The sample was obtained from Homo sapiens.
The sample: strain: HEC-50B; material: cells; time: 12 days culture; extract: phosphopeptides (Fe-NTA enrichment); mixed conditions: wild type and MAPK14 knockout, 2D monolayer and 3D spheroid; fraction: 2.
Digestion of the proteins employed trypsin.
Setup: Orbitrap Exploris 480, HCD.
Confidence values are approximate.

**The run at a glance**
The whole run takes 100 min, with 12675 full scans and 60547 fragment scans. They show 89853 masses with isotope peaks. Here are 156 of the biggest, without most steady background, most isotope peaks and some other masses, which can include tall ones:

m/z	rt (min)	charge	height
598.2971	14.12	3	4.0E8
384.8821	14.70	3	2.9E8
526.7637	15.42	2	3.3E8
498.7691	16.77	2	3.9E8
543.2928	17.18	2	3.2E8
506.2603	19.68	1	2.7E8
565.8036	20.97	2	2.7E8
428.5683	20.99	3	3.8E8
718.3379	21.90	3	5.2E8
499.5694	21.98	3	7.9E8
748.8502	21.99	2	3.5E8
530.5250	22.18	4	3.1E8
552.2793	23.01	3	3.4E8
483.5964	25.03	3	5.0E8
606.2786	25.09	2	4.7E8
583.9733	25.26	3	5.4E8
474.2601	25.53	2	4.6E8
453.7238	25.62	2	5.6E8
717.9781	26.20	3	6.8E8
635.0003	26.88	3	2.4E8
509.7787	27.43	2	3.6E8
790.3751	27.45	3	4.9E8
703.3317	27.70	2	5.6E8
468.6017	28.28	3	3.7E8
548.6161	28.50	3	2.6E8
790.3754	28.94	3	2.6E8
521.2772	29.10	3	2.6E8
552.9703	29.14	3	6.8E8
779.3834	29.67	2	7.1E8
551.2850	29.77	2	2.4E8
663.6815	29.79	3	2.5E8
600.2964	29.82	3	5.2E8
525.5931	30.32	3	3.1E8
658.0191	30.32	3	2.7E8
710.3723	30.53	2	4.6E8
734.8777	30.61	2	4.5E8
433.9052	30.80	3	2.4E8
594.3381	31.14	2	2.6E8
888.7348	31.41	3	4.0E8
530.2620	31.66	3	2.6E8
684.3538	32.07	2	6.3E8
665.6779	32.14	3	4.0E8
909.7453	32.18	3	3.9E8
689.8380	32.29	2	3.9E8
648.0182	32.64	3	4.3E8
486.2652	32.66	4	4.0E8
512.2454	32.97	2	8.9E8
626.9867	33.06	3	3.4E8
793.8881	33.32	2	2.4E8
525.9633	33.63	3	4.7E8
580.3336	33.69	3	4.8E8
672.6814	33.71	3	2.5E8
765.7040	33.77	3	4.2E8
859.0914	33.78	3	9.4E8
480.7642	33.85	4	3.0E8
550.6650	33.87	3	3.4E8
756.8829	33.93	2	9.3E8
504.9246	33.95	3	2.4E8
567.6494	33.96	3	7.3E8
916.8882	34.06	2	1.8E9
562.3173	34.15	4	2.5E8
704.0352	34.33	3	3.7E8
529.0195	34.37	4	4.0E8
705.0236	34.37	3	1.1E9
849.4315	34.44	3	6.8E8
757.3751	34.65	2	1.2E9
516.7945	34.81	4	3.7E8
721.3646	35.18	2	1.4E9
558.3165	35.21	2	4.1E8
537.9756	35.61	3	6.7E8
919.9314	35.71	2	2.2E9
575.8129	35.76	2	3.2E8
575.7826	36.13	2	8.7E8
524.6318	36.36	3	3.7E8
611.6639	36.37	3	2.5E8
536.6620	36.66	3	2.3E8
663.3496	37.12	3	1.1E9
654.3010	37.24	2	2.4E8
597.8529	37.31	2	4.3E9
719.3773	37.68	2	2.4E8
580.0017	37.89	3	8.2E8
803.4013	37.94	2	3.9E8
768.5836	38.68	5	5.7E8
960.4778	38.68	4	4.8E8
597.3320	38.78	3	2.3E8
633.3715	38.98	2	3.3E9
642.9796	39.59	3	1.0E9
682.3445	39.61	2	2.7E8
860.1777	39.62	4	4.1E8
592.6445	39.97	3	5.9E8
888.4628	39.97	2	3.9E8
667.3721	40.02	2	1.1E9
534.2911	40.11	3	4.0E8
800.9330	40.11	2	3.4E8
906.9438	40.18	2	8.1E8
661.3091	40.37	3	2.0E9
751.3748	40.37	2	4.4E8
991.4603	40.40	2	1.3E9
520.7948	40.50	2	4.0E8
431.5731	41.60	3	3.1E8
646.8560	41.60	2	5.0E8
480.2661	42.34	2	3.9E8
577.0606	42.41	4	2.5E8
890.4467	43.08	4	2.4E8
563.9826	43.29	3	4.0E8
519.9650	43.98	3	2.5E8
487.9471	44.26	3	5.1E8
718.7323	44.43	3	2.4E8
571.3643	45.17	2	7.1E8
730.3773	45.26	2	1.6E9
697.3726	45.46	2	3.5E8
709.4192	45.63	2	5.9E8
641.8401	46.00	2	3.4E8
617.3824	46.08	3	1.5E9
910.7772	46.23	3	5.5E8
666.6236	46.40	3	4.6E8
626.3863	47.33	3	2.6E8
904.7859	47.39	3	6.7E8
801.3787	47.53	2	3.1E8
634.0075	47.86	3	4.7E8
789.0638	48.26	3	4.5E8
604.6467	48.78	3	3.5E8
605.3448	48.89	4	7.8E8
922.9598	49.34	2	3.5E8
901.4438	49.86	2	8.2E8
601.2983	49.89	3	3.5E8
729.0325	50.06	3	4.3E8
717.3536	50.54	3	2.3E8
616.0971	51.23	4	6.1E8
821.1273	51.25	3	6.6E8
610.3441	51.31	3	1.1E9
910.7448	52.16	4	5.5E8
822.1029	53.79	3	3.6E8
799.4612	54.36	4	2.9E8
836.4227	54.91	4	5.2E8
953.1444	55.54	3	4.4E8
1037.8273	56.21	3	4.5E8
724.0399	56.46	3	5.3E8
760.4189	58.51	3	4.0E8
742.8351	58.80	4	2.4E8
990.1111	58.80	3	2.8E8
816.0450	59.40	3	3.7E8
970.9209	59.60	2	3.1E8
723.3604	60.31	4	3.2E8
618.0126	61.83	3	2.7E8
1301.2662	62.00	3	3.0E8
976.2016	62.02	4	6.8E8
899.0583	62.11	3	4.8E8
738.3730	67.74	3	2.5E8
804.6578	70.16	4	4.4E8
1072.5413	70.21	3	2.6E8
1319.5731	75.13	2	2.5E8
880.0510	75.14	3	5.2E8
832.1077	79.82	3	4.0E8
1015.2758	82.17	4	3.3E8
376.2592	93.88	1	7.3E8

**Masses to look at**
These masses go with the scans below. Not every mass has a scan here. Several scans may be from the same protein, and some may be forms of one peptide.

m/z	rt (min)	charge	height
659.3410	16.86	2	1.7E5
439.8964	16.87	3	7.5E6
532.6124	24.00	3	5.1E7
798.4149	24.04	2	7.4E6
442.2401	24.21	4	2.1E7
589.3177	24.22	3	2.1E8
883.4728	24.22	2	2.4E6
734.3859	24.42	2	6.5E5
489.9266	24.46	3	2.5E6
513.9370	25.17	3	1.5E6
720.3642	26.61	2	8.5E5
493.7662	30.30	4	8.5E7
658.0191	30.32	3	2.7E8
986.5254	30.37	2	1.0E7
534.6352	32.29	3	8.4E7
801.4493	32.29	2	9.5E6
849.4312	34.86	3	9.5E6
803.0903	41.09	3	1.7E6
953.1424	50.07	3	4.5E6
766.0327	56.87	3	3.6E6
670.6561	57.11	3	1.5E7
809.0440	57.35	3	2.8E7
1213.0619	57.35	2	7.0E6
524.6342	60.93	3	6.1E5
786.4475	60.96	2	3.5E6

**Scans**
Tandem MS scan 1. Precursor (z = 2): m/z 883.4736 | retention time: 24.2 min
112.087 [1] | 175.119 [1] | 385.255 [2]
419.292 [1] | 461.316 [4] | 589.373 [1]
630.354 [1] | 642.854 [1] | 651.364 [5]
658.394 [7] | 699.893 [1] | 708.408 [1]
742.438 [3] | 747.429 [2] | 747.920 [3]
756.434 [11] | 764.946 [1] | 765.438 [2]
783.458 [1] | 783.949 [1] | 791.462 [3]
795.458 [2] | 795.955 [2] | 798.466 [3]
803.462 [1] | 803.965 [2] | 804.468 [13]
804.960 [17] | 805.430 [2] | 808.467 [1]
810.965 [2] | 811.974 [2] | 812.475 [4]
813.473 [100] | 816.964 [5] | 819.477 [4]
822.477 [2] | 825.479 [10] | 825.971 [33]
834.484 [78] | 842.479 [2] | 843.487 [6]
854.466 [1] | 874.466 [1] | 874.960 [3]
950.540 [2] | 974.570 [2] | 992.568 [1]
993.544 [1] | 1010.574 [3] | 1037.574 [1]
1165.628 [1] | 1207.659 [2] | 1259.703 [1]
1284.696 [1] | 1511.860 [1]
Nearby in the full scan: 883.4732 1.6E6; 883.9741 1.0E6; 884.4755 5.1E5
Interpreted peaks: y1 +R (175.119) | y3 +PI (385.255) | y9 (1010.574) | b1 +(tmtpro)-R (461.316) | b2 +Q (589.373) | y9-H2O (992.568) | y9-NH3 (993.544) | y11-H3PO4 (1207.659) | b3-H3PO4 (658.394) | b5-H3PO4 (842.479) | b11-H3PO4^2 (747.429) | parent-H3PO4^2 (834.484) | parent-H2O^2 (874.466) | parent-NH3^2 (874.960) | imm(R-NH3) (112.087)
Top candidate: (tmtpro)-RQS(ph)PSPSTRPIR
Confidence: 0.95
From: Serine/arginine repetitive matrix protein 1 (SRRM1, Q8IYB3)

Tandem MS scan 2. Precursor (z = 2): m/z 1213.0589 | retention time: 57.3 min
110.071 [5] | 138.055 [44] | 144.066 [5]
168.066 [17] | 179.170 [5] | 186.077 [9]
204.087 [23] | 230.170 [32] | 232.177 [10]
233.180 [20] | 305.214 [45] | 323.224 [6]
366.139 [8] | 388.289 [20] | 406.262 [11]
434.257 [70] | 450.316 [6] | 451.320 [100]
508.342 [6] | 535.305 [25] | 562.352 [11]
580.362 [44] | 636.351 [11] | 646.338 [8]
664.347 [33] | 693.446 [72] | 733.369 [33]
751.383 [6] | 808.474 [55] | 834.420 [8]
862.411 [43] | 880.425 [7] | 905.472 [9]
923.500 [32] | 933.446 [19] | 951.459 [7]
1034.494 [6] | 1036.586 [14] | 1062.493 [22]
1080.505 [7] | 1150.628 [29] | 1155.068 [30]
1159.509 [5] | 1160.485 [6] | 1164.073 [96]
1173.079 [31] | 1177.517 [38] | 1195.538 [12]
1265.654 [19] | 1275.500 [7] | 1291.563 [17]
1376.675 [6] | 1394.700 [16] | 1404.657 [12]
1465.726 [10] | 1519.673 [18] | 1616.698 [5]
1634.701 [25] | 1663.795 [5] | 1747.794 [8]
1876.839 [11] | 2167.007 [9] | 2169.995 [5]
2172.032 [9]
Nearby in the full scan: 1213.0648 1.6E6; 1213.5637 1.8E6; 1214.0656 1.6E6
Interpreted peaks: y1 +K(tmtpro) (451.320) | y2 +E (580.362) | y3 +L (693.446) | y4 +D (808.474) | y5 +D (923.500) | y6 +L (1036.586) | y7 +N (1150.628) | y8 +D (1265.654) | y9 +E (1394.700) | y10 +A (1465.726) | y10^2 (733.369) | b1 +(tmtpro)-E (434.257) | b2 +T (535.305) | b3 +E (664.347) | b8 (1275.500) | y2-H2O (562.352) | y9-H2O (1376.675) | y12-H3PO4 (1663.795) | b3-H2O (646.338) | b5-H3PO4 (862.411) | b6-H3PO4 (933.446) | b7-H3PO4 (1062.493) | b8-H3PO4 (1177.517) | b9-H3PO4 (1291.563) | b10-H3PO4 (1404.657) | b11-H3PO4 (1519.673) | b12-H3PO4 (1634.701) | b13-H3PO4 (1747.794) | b14-H3PO4 (1876.839) | a1 (406.262) | a3 (636.351) | parent-H3PO4^2 (1164.073) | tag ion (305.214)
Top candidate: (tmtpro)-ETES(ph)EAEDNLDDLEK(tmtpro)
Confidence: 0.99
From: Serine/arginine repetitive matrix protein 1 (SRRM1, Q8IYB3)

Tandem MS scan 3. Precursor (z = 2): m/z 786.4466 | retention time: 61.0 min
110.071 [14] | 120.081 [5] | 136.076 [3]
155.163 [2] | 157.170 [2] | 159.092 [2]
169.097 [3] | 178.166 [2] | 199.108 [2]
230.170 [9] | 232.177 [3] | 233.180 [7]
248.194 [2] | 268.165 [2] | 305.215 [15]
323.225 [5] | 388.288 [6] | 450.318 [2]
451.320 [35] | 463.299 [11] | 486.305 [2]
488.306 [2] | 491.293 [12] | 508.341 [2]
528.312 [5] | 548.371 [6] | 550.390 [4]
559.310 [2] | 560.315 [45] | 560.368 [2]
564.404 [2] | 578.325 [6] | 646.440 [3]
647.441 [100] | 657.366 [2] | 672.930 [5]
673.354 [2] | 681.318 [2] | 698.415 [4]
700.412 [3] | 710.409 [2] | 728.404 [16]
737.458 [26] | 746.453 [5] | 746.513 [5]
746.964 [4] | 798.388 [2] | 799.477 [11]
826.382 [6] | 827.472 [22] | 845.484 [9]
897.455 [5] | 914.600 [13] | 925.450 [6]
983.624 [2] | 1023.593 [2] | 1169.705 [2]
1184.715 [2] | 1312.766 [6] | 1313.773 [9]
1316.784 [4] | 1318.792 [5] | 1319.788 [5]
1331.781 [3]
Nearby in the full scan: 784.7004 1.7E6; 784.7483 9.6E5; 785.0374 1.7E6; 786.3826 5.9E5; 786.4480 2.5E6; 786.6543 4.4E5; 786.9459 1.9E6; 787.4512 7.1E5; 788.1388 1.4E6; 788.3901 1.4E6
Interpreted peaks: y1 +K(tmtpro) (451.320) | y2 +V (550.390) | y3 +P (647.441) | y4 +V (746.513) | y6 +PA (914.600) | b1 +(tmtpro)-W (491.293) | b4 +S(ph)PA (826.382) | b5 +V (925.450) | y7-H3PO4 (983.624) | b2-H3PO4 (560.315) | b3-H3PO4 (657.366) | b4-H3PO4 (728.404) | b5-H3PO4 (827.472) | b7-H3PO4 (1023.593) | a1 (463.299) | a4 (798.388) | a5 (897.455) | parent-H3PO4^2 (737.458) | internal PA (169.097) | internal PAV (268.165) | imm(W) (159.092) | tag ion (305.215)
Top candidate: (tmtpro)-WS(ph)PAVPVK(tmtpro)
Confidence: 0.99
From: Serine/arginine repetitive matrix protein 1 (SRRM1, Q8IYB3)

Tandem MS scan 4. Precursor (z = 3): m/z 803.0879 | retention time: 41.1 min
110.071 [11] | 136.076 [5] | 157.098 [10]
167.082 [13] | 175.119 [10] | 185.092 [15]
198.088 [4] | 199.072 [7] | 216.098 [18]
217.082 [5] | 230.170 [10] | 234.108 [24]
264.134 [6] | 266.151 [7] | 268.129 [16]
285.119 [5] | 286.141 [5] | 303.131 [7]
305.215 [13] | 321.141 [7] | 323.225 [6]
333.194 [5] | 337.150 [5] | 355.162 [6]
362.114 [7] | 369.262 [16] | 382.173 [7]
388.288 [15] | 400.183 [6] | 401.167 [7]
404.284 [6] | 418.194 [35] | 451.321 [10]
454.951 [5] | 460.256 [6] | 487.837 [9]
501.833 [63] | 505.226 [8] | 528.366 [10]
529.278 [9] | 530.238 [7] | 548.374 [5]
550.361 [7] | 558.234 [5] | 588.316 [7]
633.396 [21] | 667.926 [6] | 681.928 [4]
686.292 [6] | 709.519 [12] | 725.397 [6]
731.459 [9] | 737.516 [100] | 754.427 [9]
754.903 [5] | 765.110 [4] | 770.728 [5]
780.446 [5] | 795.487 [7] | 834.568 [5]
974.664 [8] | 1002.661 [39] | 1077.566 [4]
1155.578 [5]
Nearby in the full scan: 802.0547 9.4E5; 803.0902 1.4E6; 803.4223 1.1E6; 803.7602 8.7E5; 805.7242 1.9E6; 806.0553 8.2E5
Interpreted peaks: y2 +TN (234.108) | y3 +S (321.141) | y4 +P (418.194) | y5 +S (505.226) | b1 +(tmtpro)-K(tmtpro) (737.516) | b1^2 (369.262) | b2 +P (834.568) | b4 +PA (1002.661) | b4^2 (501.833) | b5^2 +P (550.361) | b9^2 (780.446) | y2-H2O (216.098) | y2-NH3 (217.082) | y3-H2O (303.131) | y4-H2O (400.183) | y4-NH3 (401.167) | b7-H3PO4^2 (633.396) | b8-H3PO4^2 (681.928) | b9-H3PO4^2 (731.459) | b10-H3PO4^2 (795.487) | a1 (709.519) | a4 (974.664) | internal SP-CO (157.098) | internal SP-H2O (167.082) | internal SP (185.092) | internal PPA (266.151) | internal PST-H2O (268.129) | internal PST (286.141) | internal PPS(ph) (362.114) | internal PPAPP (460.256) | internal PPS(ph)PV (558.234) | internal PPS(ph)PVQ (686.292) | tag ion (305.215)
Top candidate: (tmtpro)-K(tmtpro)PPAPPS(ph)PVQSQSPSTN
Confidence: 0.99
From: Serine/arginine repetitive matrix protein 1 (SRRM1, Q8IYB3)

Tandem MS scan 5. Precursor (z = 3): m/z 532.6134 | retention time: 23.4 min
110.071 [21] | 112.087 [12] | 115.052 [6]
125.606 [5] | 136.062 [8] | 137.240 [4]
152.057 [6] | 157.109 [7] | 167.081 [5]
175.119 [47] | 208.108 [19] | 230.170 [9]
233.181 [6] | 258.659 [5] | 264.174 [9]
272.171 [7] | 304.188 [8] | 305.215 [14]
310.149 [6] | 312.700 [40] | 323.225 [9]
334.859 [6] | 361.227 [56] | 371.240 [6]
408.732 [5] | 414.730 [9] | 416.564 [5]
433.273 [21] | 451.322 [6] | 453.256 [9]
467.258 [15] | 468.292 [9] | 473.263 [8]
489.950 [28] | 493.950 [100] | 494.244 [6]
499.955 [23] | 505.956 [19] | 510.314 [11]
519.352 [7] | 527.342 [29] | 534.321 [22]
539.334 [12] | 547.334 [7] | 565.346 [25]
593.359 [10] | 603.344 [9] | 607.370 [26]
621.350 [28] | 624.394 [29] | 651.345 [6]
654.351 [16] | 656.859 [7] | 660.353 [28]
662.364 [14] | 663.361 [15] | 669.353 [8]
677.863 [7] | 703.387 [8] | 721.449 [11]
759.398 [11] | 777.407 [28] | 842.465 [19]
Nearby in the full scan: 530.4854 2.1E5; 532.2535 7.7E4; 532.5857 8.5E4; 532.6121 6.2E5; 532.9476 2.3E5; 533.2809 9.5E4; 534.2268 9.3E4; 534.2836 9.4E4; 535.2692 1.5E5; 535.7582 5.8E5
Interpreted peaks: y1 +R (175.119) | y4 +PVR (527.342) | y4^2 (264.174) | y5 +P (624.394) | y5^2 (312.700) | y6 +P (721.449) | y6^2 (361.227) | b1 +(tmtpro)-Q (433.273) | b2 +T (534.321) | b3 +S (621.350) | y1-H2O (157.109) | y4-NH3 (510.314) | y5-NH3 (607.370) | y5-NH3^2 (304.188) | b3-H2O (603.344) | b5-H3PO4 (777.407) | a3 (593.359) | parent-H3PO4^3 (499.955) | internal PPPVR (547.334) | imm(R-NH3) (112.087) | tag ion (305.215)
Top candidate: (tmtpro)-QTSSS(ph)PPPVRR
Confidence: 0.90
Runners-up: (tmtpro)-QTSS(ph)SPPPVRR (prob. 0.10)
Localization is not certain.
From: Serine/arginine repetitive matrix protein 1 (SRRM1, Q8IYB3)

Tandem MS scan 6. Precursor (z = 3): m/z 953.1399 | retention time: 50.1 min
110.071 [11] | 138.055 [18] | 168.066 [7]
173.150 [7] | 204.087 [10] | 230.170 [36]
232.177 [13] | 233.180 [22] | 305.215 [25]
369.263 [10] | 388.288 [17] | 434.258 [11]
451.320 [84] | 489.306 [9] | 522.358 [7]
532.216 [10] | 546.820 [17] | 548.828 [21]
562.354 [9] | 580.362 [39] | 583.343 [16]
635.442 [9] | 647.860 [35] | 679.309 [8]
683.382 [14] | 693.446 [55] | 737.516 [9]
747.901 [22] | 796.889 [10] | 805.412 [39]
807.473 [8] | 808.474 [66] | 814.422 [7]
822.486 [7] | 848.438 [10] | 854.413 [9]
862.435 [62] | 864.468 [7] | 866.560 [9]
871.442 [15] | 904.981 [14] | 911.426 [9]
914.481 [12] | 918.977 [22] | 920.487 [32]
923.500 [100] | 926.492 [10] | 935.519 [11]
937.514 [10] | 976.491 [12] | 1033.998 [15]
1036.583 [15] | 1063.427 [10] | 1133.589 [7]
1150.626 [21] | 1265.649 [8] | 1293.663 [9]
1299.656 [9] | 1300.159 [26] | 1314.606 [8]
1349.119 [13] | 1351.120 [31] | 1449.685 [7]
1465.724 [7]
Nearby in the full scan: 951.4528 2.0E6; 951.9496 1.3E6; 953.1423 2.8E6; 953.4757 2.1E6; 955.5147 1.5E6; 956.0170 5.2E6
Compared with scan 2, this peptide measures about 432.29 Da heavier. Recurring here: scan 2's y2, y3, y4, y5, y6, y7, y8 and y10. Moved by the same mass: scan 2's b1 to 866.560 (b2 here).
Interpreted peaks: y1 +K(tmtpro) (451.320) | y2 +E (580.362) | y3 +L (693.446) | y4 +D (808.474) | y5 +D (923.500) | y6 +L (1036.583) | y7 +N (1150.626) | y8 +D (1265.649) | y10 +AE (1465.724) | b1 +(tmtpro)-K(tmtpro) (737.516) | b1^2 (369.263) | b2 +E (866.560) | b4^2 +TE (548.828) | b8^2 (796.889) | b10^2 +DN (911.426) | y2-H2O (562.354) | b5-H3PO4^2 (583.343) | b6-H3PO4^2 (647.860) | b7-H3PO4^2 (683.382) | b8-H3PO4^2 (747.901) | b9-H3PO4^2 (805.412) | b10-H3PO4^2 (862.435) | b11-H3PO4^2 (918.977) | b12-H3PO4^2 (976.491) | b13-H3PO4^2 (1033.998) | parent-H3PO4^3 (920.487) | tag ion (305.215)
Top candidate: (tmtpro)-K(tmtpro)ETES(ph)EAEDNLDDLEK(tmtpro)
Confidence: 0.98
From: Serine/arginine repetitive matrix protein 1 (SRRM1, Q8IYB3)

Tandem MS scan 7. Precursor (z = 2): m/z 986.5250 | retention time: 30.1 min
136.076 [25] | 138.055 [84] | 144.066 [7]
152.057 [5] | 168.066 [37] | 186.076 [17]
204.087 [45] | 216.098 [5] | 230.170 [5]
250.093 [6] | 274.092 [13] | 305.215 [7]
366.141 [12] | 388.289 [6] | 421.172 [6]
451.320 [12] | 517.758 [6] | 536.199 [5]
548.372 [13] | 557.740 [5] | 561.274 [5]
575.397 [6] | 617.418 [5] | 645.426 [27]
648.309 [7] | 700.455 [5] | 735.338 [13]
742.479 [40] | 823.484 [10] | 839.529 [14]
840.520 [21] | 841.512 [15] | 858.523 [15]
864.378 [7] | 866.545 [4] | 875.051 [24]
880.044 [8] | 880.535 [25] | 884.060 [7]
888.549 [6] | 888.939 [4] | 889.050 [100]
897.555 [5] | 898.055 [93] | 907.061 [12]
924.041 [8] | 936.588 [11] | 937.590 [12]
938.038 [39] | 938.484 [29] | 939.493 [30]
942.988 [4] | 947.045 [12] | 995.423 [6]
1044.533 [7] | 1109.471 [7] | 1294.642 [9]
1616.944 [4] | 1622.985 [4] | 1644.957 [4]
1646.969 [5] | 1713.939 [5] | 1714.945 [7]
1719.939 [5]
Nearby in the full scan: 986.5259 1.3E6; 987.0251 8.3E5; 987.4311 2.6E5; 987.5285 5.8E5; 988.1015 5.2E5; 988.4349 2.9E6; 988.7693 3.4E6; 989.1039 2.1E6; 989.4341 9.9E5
Interpreted peaks: y1 +K(tmtpro) (451.320) | y2 +P (548.372) | y3 +P (645.426) | y4 +P (742.479) | y5 +P (839.529) | y6 +P (936.588) | b2 +(tmtpro)-RR (617.418) | b3-H3PO4 (700.455) | b5-H3PO4 (938.484) | tag ion (305.215) | y6 M+1 (937.590) | b5-H3PO4 M+1 (939.493)
Top candidate: (tmtpro)-RRT(ph)AS(ph)PPPPPK(tmtpro)
Confidence: 0.99
From: Serine/arginine repetitive matrix protein 1 (SRRM1, Q8IYB3)

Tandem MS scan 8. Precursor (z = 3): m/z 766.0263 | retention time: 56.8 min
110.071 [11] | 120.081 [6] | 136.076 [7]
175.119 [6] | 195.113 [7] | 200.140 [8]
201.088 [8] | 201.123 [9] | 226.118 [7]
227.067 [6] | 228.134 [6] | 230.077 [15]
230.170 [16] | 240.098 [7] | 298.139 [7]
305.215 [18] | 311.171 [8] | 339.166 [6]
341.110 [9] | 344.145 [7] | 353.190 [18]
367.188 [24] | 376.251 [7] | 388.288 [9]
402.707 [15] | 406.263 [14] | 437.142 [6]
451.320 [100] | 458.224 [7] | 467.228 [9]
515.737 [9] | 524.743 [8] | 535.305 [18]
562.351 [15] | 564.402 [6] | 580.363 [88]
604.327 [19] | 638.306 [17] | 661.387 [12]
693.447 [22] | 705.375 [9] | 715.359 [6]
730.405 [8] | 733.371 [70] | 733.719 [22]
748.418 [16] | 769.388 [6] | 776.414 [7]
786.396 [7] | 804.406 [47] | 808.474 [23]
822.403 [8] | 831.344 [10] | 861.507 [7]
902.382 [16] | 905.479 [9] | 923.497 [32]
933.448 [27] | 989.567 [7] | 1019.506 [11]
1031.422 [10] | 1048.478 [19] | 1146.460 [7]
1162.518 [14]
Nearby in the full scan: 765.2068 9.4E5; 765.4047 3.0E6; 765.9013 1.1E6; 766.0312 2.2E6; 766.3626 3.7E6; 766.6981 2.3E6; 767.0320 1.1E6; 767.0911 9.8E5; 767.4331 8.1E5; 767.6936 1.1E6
Against scan 2, this peptide measures about 129.05 Da lighter. Shared peaks include that scan's y1, y2, y3, y4, y5 and y10^2. Moved by the same mass: scan 2's b2 to 406.263 (b1 here), b3 to 535.305 (b2 here), b8 to 1146.460 (b7 here).
Interpreted peaks: y1 +K(tmtpro) (451.320) | y2 +E (580.363) | y3 +L (693.447) | y4 +D (808.474) | y5 +D (923.497) | y10^2 (733.371) | b1 +(tmtpro)-T (406.263) | b2 +E (535.305) | b4 +S(ph)E (831.344) | b5 +A (902.382) | b6 +E (1031.422) | b7 +D (1146.460) | y2-H2O (562.351) | b3-H3PO4 (604.327) | b5-H3PO4 (804.406) | b6-H3PO4 (933.448) | b7-H3PO4 (1048.478) | b8-H3PO4 (1162.518) | internal NL-CO (200.140) | internal EA (201.088) | internal NL (228.134) | internal DN (230.077) | internal LDD (344.145) | tag ion (305.215)
Top candidate: (tmtpro)-TES(ph)EAEDNLDDLEK(tmtpro)
Confidence: 0.99
From: Serine/arginine repetitive matrix protein 1 (SRRM1, Q8IYB3)

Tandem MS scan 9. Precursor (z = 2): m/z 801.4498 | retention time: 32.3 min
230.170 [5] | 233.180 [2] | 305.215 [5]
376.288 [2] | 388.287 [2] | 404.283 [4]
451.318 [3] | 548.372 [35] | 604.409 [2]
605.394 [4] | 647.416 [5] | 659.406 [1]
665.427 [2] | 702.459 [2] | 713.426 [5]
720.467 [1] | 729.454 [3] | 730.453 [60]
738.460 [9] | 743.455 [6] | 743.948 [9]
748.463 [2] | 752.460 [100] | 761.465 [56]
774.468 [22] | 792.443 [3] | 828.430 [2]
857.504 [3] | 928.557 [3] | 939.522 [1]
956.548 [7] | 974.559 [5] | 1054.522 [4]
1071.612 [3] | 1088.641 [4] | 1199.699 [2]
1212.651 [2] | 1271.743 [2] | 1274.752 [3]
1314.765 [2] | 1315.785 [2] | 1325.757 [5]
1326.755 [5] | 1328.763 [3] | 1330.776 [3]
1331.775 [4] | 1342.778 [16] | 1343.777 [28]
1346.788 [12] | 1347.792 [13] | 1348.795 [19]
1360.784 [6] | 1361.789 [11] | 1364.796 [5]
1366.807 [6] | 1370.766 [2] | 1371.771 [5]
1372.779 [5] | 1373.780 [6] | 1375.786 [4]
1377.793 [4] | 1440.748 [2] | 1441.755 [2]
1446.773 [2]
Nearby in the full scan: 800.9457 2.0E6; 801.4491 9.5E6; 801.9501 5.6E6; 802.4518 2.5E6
Interpreted peaks: y1 +K(tmtpro) (451.318) | y2 +P (548.372) | y4 +PE (774.468) | b1 +(tmtpro)-V (404.283) | b3 +SR (647.416) | b4 +T(ph) (828.430) | b6 +PE (1054.522) | y3-H2O (659.406) | y5-H3PO4 (857.504) | b4-H3PO4 (730.453) | b6-H3PO4 (956.548) | a1 (376.288) | parent-H3PO4^2 (752.460) | parent-H2O^2 (792.443) | tag ion (305.215)
Top candidate: (tmtpro)-VSRT(ph)PEPK(tmtpro)
Confidence: 0.99
From: Serine/arginine repetitive matrix protein 1 (SRRM1, Q8IYB3)

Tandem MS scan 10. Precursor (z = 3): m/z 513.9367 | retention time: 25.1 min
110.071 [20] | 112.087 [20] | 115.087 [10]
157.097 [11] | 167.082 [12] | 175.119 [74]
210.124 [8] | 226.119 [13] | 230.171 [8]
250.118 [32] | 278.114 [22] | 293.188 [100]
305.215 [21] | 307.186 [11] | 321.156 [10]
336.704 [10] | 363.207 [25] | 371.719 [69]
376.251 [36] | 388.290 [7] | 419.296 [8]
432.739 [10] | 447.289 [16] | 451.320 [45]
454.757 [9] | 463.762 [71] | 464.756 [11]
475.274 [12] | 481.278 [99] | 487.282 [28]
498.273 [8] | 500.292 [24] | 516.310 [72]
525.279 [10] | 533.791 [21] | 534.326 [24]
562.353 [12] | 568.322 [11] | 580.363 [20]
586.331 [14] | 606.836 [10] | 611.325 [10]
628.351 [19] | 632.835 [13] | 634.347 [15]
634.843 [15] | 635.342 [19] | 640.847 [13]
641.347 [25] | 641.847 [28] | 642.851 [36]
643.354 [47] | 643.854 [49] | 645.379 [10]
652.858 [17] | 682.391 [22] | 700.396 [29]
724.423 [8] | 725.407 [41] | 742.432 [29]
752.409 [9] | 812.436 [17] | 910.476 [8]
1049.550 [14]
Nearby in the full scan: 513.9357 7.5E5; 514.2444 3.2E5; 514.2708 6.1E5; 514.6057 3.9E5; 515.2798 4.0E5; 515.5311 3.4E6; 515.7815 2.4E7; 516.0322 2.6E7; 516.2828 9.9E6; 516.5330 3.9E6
Interpreted peaks: y1 +R (175.119) | y5 (645.379) | y6 +P (742.432) | y6^2 (371.719) | y8^2 +PS (463.762) | b1 +(tmtpro)-A (376.251) | b2 +A (447.289) | y4-NH3 (500.292) | y5-NH3 (628.351) | y6-H2O (724.423) | y6-NH3 (725.407) | y6-NH3^2 (363.207) | y7-NH3 (812.436) | y8-H2O^2 (454.757) | y9-H3PO4^2 (498.273) | y10-H3PO4^2 (533.791) | b3-H3PO4 (516.310) | b5-H3PO4 (700.396) | a2 (419.296) | parent-H3PO4^3 (481.278) | internal PQ (226.119) | internal PQSVR (568.322) | imm(R-NH3) (112.087) | tag ion (305.215)
Top candidate: (tmtpro)-AAS(ph)PSPQSVRR
Confidence: 0.90
Runners-up: (tmtpro)-AASPS(ph)PQSVRR (prob. 0.05)
Localization is not certain.
From: Serine/arginine repetitive matrix protein 1 (SRRM1, Q8IYB3)

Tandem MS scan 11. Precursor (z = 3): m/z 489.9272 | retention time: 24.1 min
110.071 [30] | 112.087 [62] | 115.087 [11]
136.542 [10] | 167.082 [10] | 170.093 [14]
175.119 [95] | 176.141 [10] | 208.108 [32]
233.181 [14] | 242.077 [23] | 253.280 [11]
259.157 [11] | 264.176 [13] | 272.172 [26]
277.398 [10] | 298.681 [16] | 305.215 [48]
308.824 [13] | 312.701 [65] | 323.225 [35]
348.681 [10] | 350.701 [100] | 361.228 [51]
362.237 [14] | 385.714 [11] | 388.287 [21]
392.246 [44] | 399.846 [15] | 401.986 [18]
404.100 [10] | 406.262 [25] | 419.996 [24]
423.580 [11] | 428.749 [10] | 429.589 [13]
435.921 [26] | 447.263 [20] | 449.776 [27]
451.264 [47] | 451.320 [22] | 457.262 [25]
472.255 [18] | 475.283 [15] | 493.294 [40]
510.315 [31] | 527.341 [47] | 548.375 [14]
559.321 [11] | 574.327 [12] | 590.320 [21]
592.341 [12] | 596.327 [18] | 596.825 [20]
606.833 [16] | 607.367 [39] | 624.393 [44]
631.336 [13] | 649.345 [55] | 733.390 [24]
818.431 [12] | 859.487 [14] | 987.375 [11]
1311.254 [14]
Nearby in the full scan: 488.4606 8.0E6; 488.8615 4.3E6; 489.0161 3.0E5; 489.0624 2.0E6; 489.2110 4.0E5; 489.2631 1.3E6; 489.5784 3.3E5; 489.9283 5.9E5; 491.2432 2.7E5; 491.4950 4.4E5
Against scan 5, the neutral mass is about 128.06 Da lighter. The peaks in common include that scan's y1, y4, y4^2, y5, y5^2 and y6^2. Shifted by that mass: scan 5's b2 to 406.262 (b1 here), b3 to 493.294 (b2 here).
Interpreted peaks: y1 +R (175.119) | y4 +PVR (527.341) | y4^2 (264.176) | y5 +P (624.393) | y5^2 (312.701) | y6^2 +P (361.228) | b1 +(tmtpro)-T (406.262) | b2 +S (493.294) | y4-NH3 (510.315) | y5-NH3 (607.367) | b2-H2O (475.283) | b4-H3PO4 (649.345) | imm(R-NH3) (112.087) | tag ion (305.215)
Top candidate: (tmtpro)-TSSS(ph)PPPVRR
Confidence: 0.90
Runners-up: (tmtpro)-TSS(ph)SPPPVRR (prob. 0.10)
Localization is not certain.
From: Serine/arginine repetitive matrix protein 1 (SRRM1, Q8IYB3)

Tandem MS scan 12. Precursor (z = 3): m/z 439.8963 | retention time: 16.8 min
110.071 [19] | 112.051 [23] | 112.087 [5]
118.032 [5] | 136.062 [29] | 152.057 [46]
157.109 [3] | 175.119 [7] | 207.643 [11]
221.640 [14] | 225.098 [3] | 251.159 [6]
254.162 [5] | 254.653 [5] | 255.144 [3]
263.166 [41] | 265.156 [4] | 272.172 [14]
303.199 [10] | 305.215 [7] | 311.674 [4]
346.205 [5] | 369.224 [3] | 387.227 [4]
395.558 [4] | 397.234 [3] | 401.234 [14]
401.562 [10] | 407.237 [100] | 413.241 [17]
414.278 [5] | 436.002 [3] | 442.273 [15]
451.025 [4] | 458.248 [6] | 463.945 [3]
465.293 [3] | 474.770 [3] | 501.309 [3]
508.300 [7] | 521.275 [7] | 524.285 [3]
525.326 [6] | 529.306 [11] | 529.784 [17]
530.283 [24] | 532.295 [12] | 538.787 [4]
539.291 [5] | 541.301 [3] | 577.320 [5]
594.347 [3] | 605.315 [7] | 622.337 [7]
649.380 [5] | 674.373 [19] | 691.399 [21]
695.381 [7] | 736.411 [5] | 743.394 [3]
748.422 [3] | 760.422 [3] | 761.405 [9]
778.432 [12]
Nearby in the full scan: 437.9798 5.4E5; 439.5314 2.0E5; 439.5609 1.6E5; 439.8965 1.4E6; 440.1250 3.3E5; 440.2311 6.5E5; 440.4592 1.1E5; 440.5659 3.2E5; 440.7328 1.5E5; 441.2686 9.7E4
Interpreted peaks: y1 +R (175.119) | y2 +P (272.172) | y4 +PR (525.326) | y4^2 (263.166) | b1 +(tmtpro)-H (442.273) | b1^2 (221.640) | b2 +S (529.306) | b2^2 (265.156) | y1-H2O (157.109) | y2-H2O (254.162) | y2-NH3 (255.144) | y4-NH3 (508.300) | y4-NH3^2 (254.653) | y5-H3PO4 (594.347) | y6-H3PO4 (691.399) | y6-H3PO4^2 (346.205) | y7-H3PO4 (778.432) | b4-H3PO4 (695.381) | b6-H3PO4^2 (474.770) | a1 (414.278) | a2 (501.309) | parent-H3PO4^3 (407.237) | imm(H) (110.071) | imm(R-NH3) (112.087) | tag ion (305.215)
Top candidate: (tmtpro)-HSPS(ph)PRPR
Confidence: 0.98
From: Serine/arginine repetitive matrix protein 1 (SRRM1, Q8IYB3)

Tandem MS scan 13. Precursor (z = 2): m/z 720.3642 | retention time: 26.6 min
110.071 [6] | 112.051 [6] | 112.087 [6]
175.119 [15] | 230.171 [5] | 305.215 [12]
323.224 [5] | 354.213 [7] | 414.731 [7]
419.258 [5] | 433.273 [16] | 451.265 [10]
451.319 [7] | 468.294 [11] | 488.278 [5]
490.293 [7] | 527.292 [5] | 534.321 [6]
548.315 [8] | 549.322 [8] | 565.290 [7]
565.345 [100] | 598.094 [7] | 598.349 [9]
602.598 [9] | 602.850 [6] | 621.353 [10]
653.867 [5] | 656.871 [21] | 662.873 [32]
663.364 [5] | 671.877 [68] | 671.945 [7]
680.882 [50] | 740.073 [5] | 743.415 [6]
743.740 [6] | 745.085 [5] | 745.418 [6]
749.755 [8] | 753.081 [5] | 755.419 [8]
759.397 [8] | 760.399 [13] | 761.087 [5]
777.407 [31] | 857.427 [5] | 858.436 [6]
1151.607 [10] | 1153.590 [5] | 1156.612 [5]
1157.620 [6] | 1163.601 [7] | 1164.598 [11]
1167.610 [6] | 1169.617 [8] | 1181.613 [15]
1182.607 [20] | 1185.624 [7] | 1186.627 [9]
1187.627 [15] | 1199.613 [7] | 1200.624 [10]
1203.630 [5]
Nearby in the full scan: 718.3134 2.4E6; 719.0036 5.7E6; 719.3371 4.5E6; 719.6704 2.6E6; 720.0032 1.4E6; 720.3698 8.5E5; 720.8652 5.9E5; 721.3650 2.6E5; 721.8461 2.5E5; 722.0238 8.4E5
Relative to scan 5, the neutral mass is about 156.10 Da lighter. Shared peaks include scan 5's b1, b2, b3 and y1. Moved by the same mass: that scan's y5 to 468.294 (y4 here), y6 to 565.345 (y5 here).
Interpreted peaks: y1 +R (175.119) | y4 +PPV (468.294) | y5 +P (565.345) | b1 +(tmtpro)-Q (433.273) | b2 +T (534.321) | b3 +S (621.353) | y3-NH3 (354.213) | y4-NH3 (451.265) | y5-NH3 (548.315) | b5-H3PO4 (777.407) | imm(R-NH3) (112.087) | tag ion (305.215)
Top candidate: (tmtpro)-QTSSS(ph)PPPVR
Confidence: 0.80
Runners-up: (tmtpro)-QTSS(ph)SPPPVR (prob. 0.15)
Localization is not certain.
From: Serine/arginine repetitive matrix protein 1 (SRRM1, Q8IYB3)

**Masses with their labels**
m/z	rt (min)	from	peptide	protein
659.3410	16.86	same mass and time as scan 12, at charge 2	(tmtpro)-HSPS(ph)PRPR	SRRM1
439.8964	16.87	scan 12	(tmtpro)-HSPS(ph)PRPR	SRRM1
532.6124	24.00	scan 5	(tmtpro)-QTSSS(ph)PPPVRR (site uncertain)	SRRM1
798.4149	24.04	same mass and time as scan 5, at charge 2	(tmtpro)-QTSSS(ph)PPPVRR (site uncertain)	SRRM1
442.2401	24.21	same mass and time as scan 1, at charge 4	(tmtpro)-RQS(ph)PSPSTRPIR	SRRM1
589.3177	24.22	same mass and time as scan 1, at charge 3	(tmtpro)-RQS(ph)PSPSTRPIR	SRRM1
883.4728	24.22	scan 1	(tmtpro)-RQS(ph)PSPSTRPIR	SRRM1
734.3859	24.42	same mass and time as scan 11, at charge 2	(tmtpro)-TSSS(ph)PPPVRR (site uncertain)	SRRM1
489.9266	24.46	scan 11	(tmtpro)-TSSS(ph)PPPVRR (site uncertain)	SRRM1
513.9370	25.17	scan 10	(tmtpro)-AAS(ph)PSPQSVRR (site uncertain)	SRRM1
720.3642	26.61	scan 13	(tmtpro)-QTSSS(ph)PPPVR (site uncertain)	SRRM1
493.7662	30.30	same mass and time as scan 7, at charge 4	(tmtpro)-RRT(ph)AS(ph)PPPPPK(tmtpro)	SRRM1
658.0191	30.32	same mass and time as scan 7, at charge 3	(tmtpro)-RRT(ph)AS(ph)PPPPPK(tmtpro)	SRRM1
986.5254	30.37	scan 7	(tmtpro)-RRT(ph)AS(ph)PPPPPK(tmtpro)	SRRM1
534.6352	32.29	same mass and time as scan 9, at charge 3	(tmtpro)-VSRT(ph)PEPK(tmtpro)	SRRM1
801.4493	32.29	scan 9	(tmtpro)-VSRT(ph)PEPK(tmtpro)	SRRM1
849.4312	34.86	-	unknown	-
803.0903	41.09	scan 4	(tmtpro)-K(tmtpro)PPAPPS(ph)PVQSQSPSTN	SRRM1
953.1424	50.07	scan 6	(tmtpro)-K(tmtpro)ETES(ph)EAEDNLDDLEK(tmtpro)	SRRM1
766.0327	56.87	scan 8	(tmtpro)-TES(ph)EAEDNLDDLEK(tmtpro)	SRRM1
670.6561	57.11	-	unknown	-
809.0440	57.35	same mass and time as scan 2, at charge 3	(tmtpro)-ETES(ph)EAEDNLDDLEK(tmtpro)	SRRM1
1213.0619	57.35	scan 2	(tmtpro)-ETES(ph)EAEDNLDDLEK(tmtpro)	SRRM1
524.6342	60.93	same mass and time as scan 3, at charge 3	(tmtpro)-WS(ph)PAVPVK(tmtpro)	SRRM1
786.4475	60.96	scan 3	(tmtpro)-WS(ph)PAVPVK(tmtpro)	SRRM1

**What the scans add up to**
- Scans 1, 2, 3, 4, 5, 6, 7, 8, 9, 10, 11, 12 and 13: 13 peptides of Serine/arginine repetitive matrix protein 1 (SRRM1, Q8IYB3). These scans cover residues 612-622, 682-689, 692-702, 711-722, 724-731, 736-746, 763-787 and 870-885 of its 904 residues.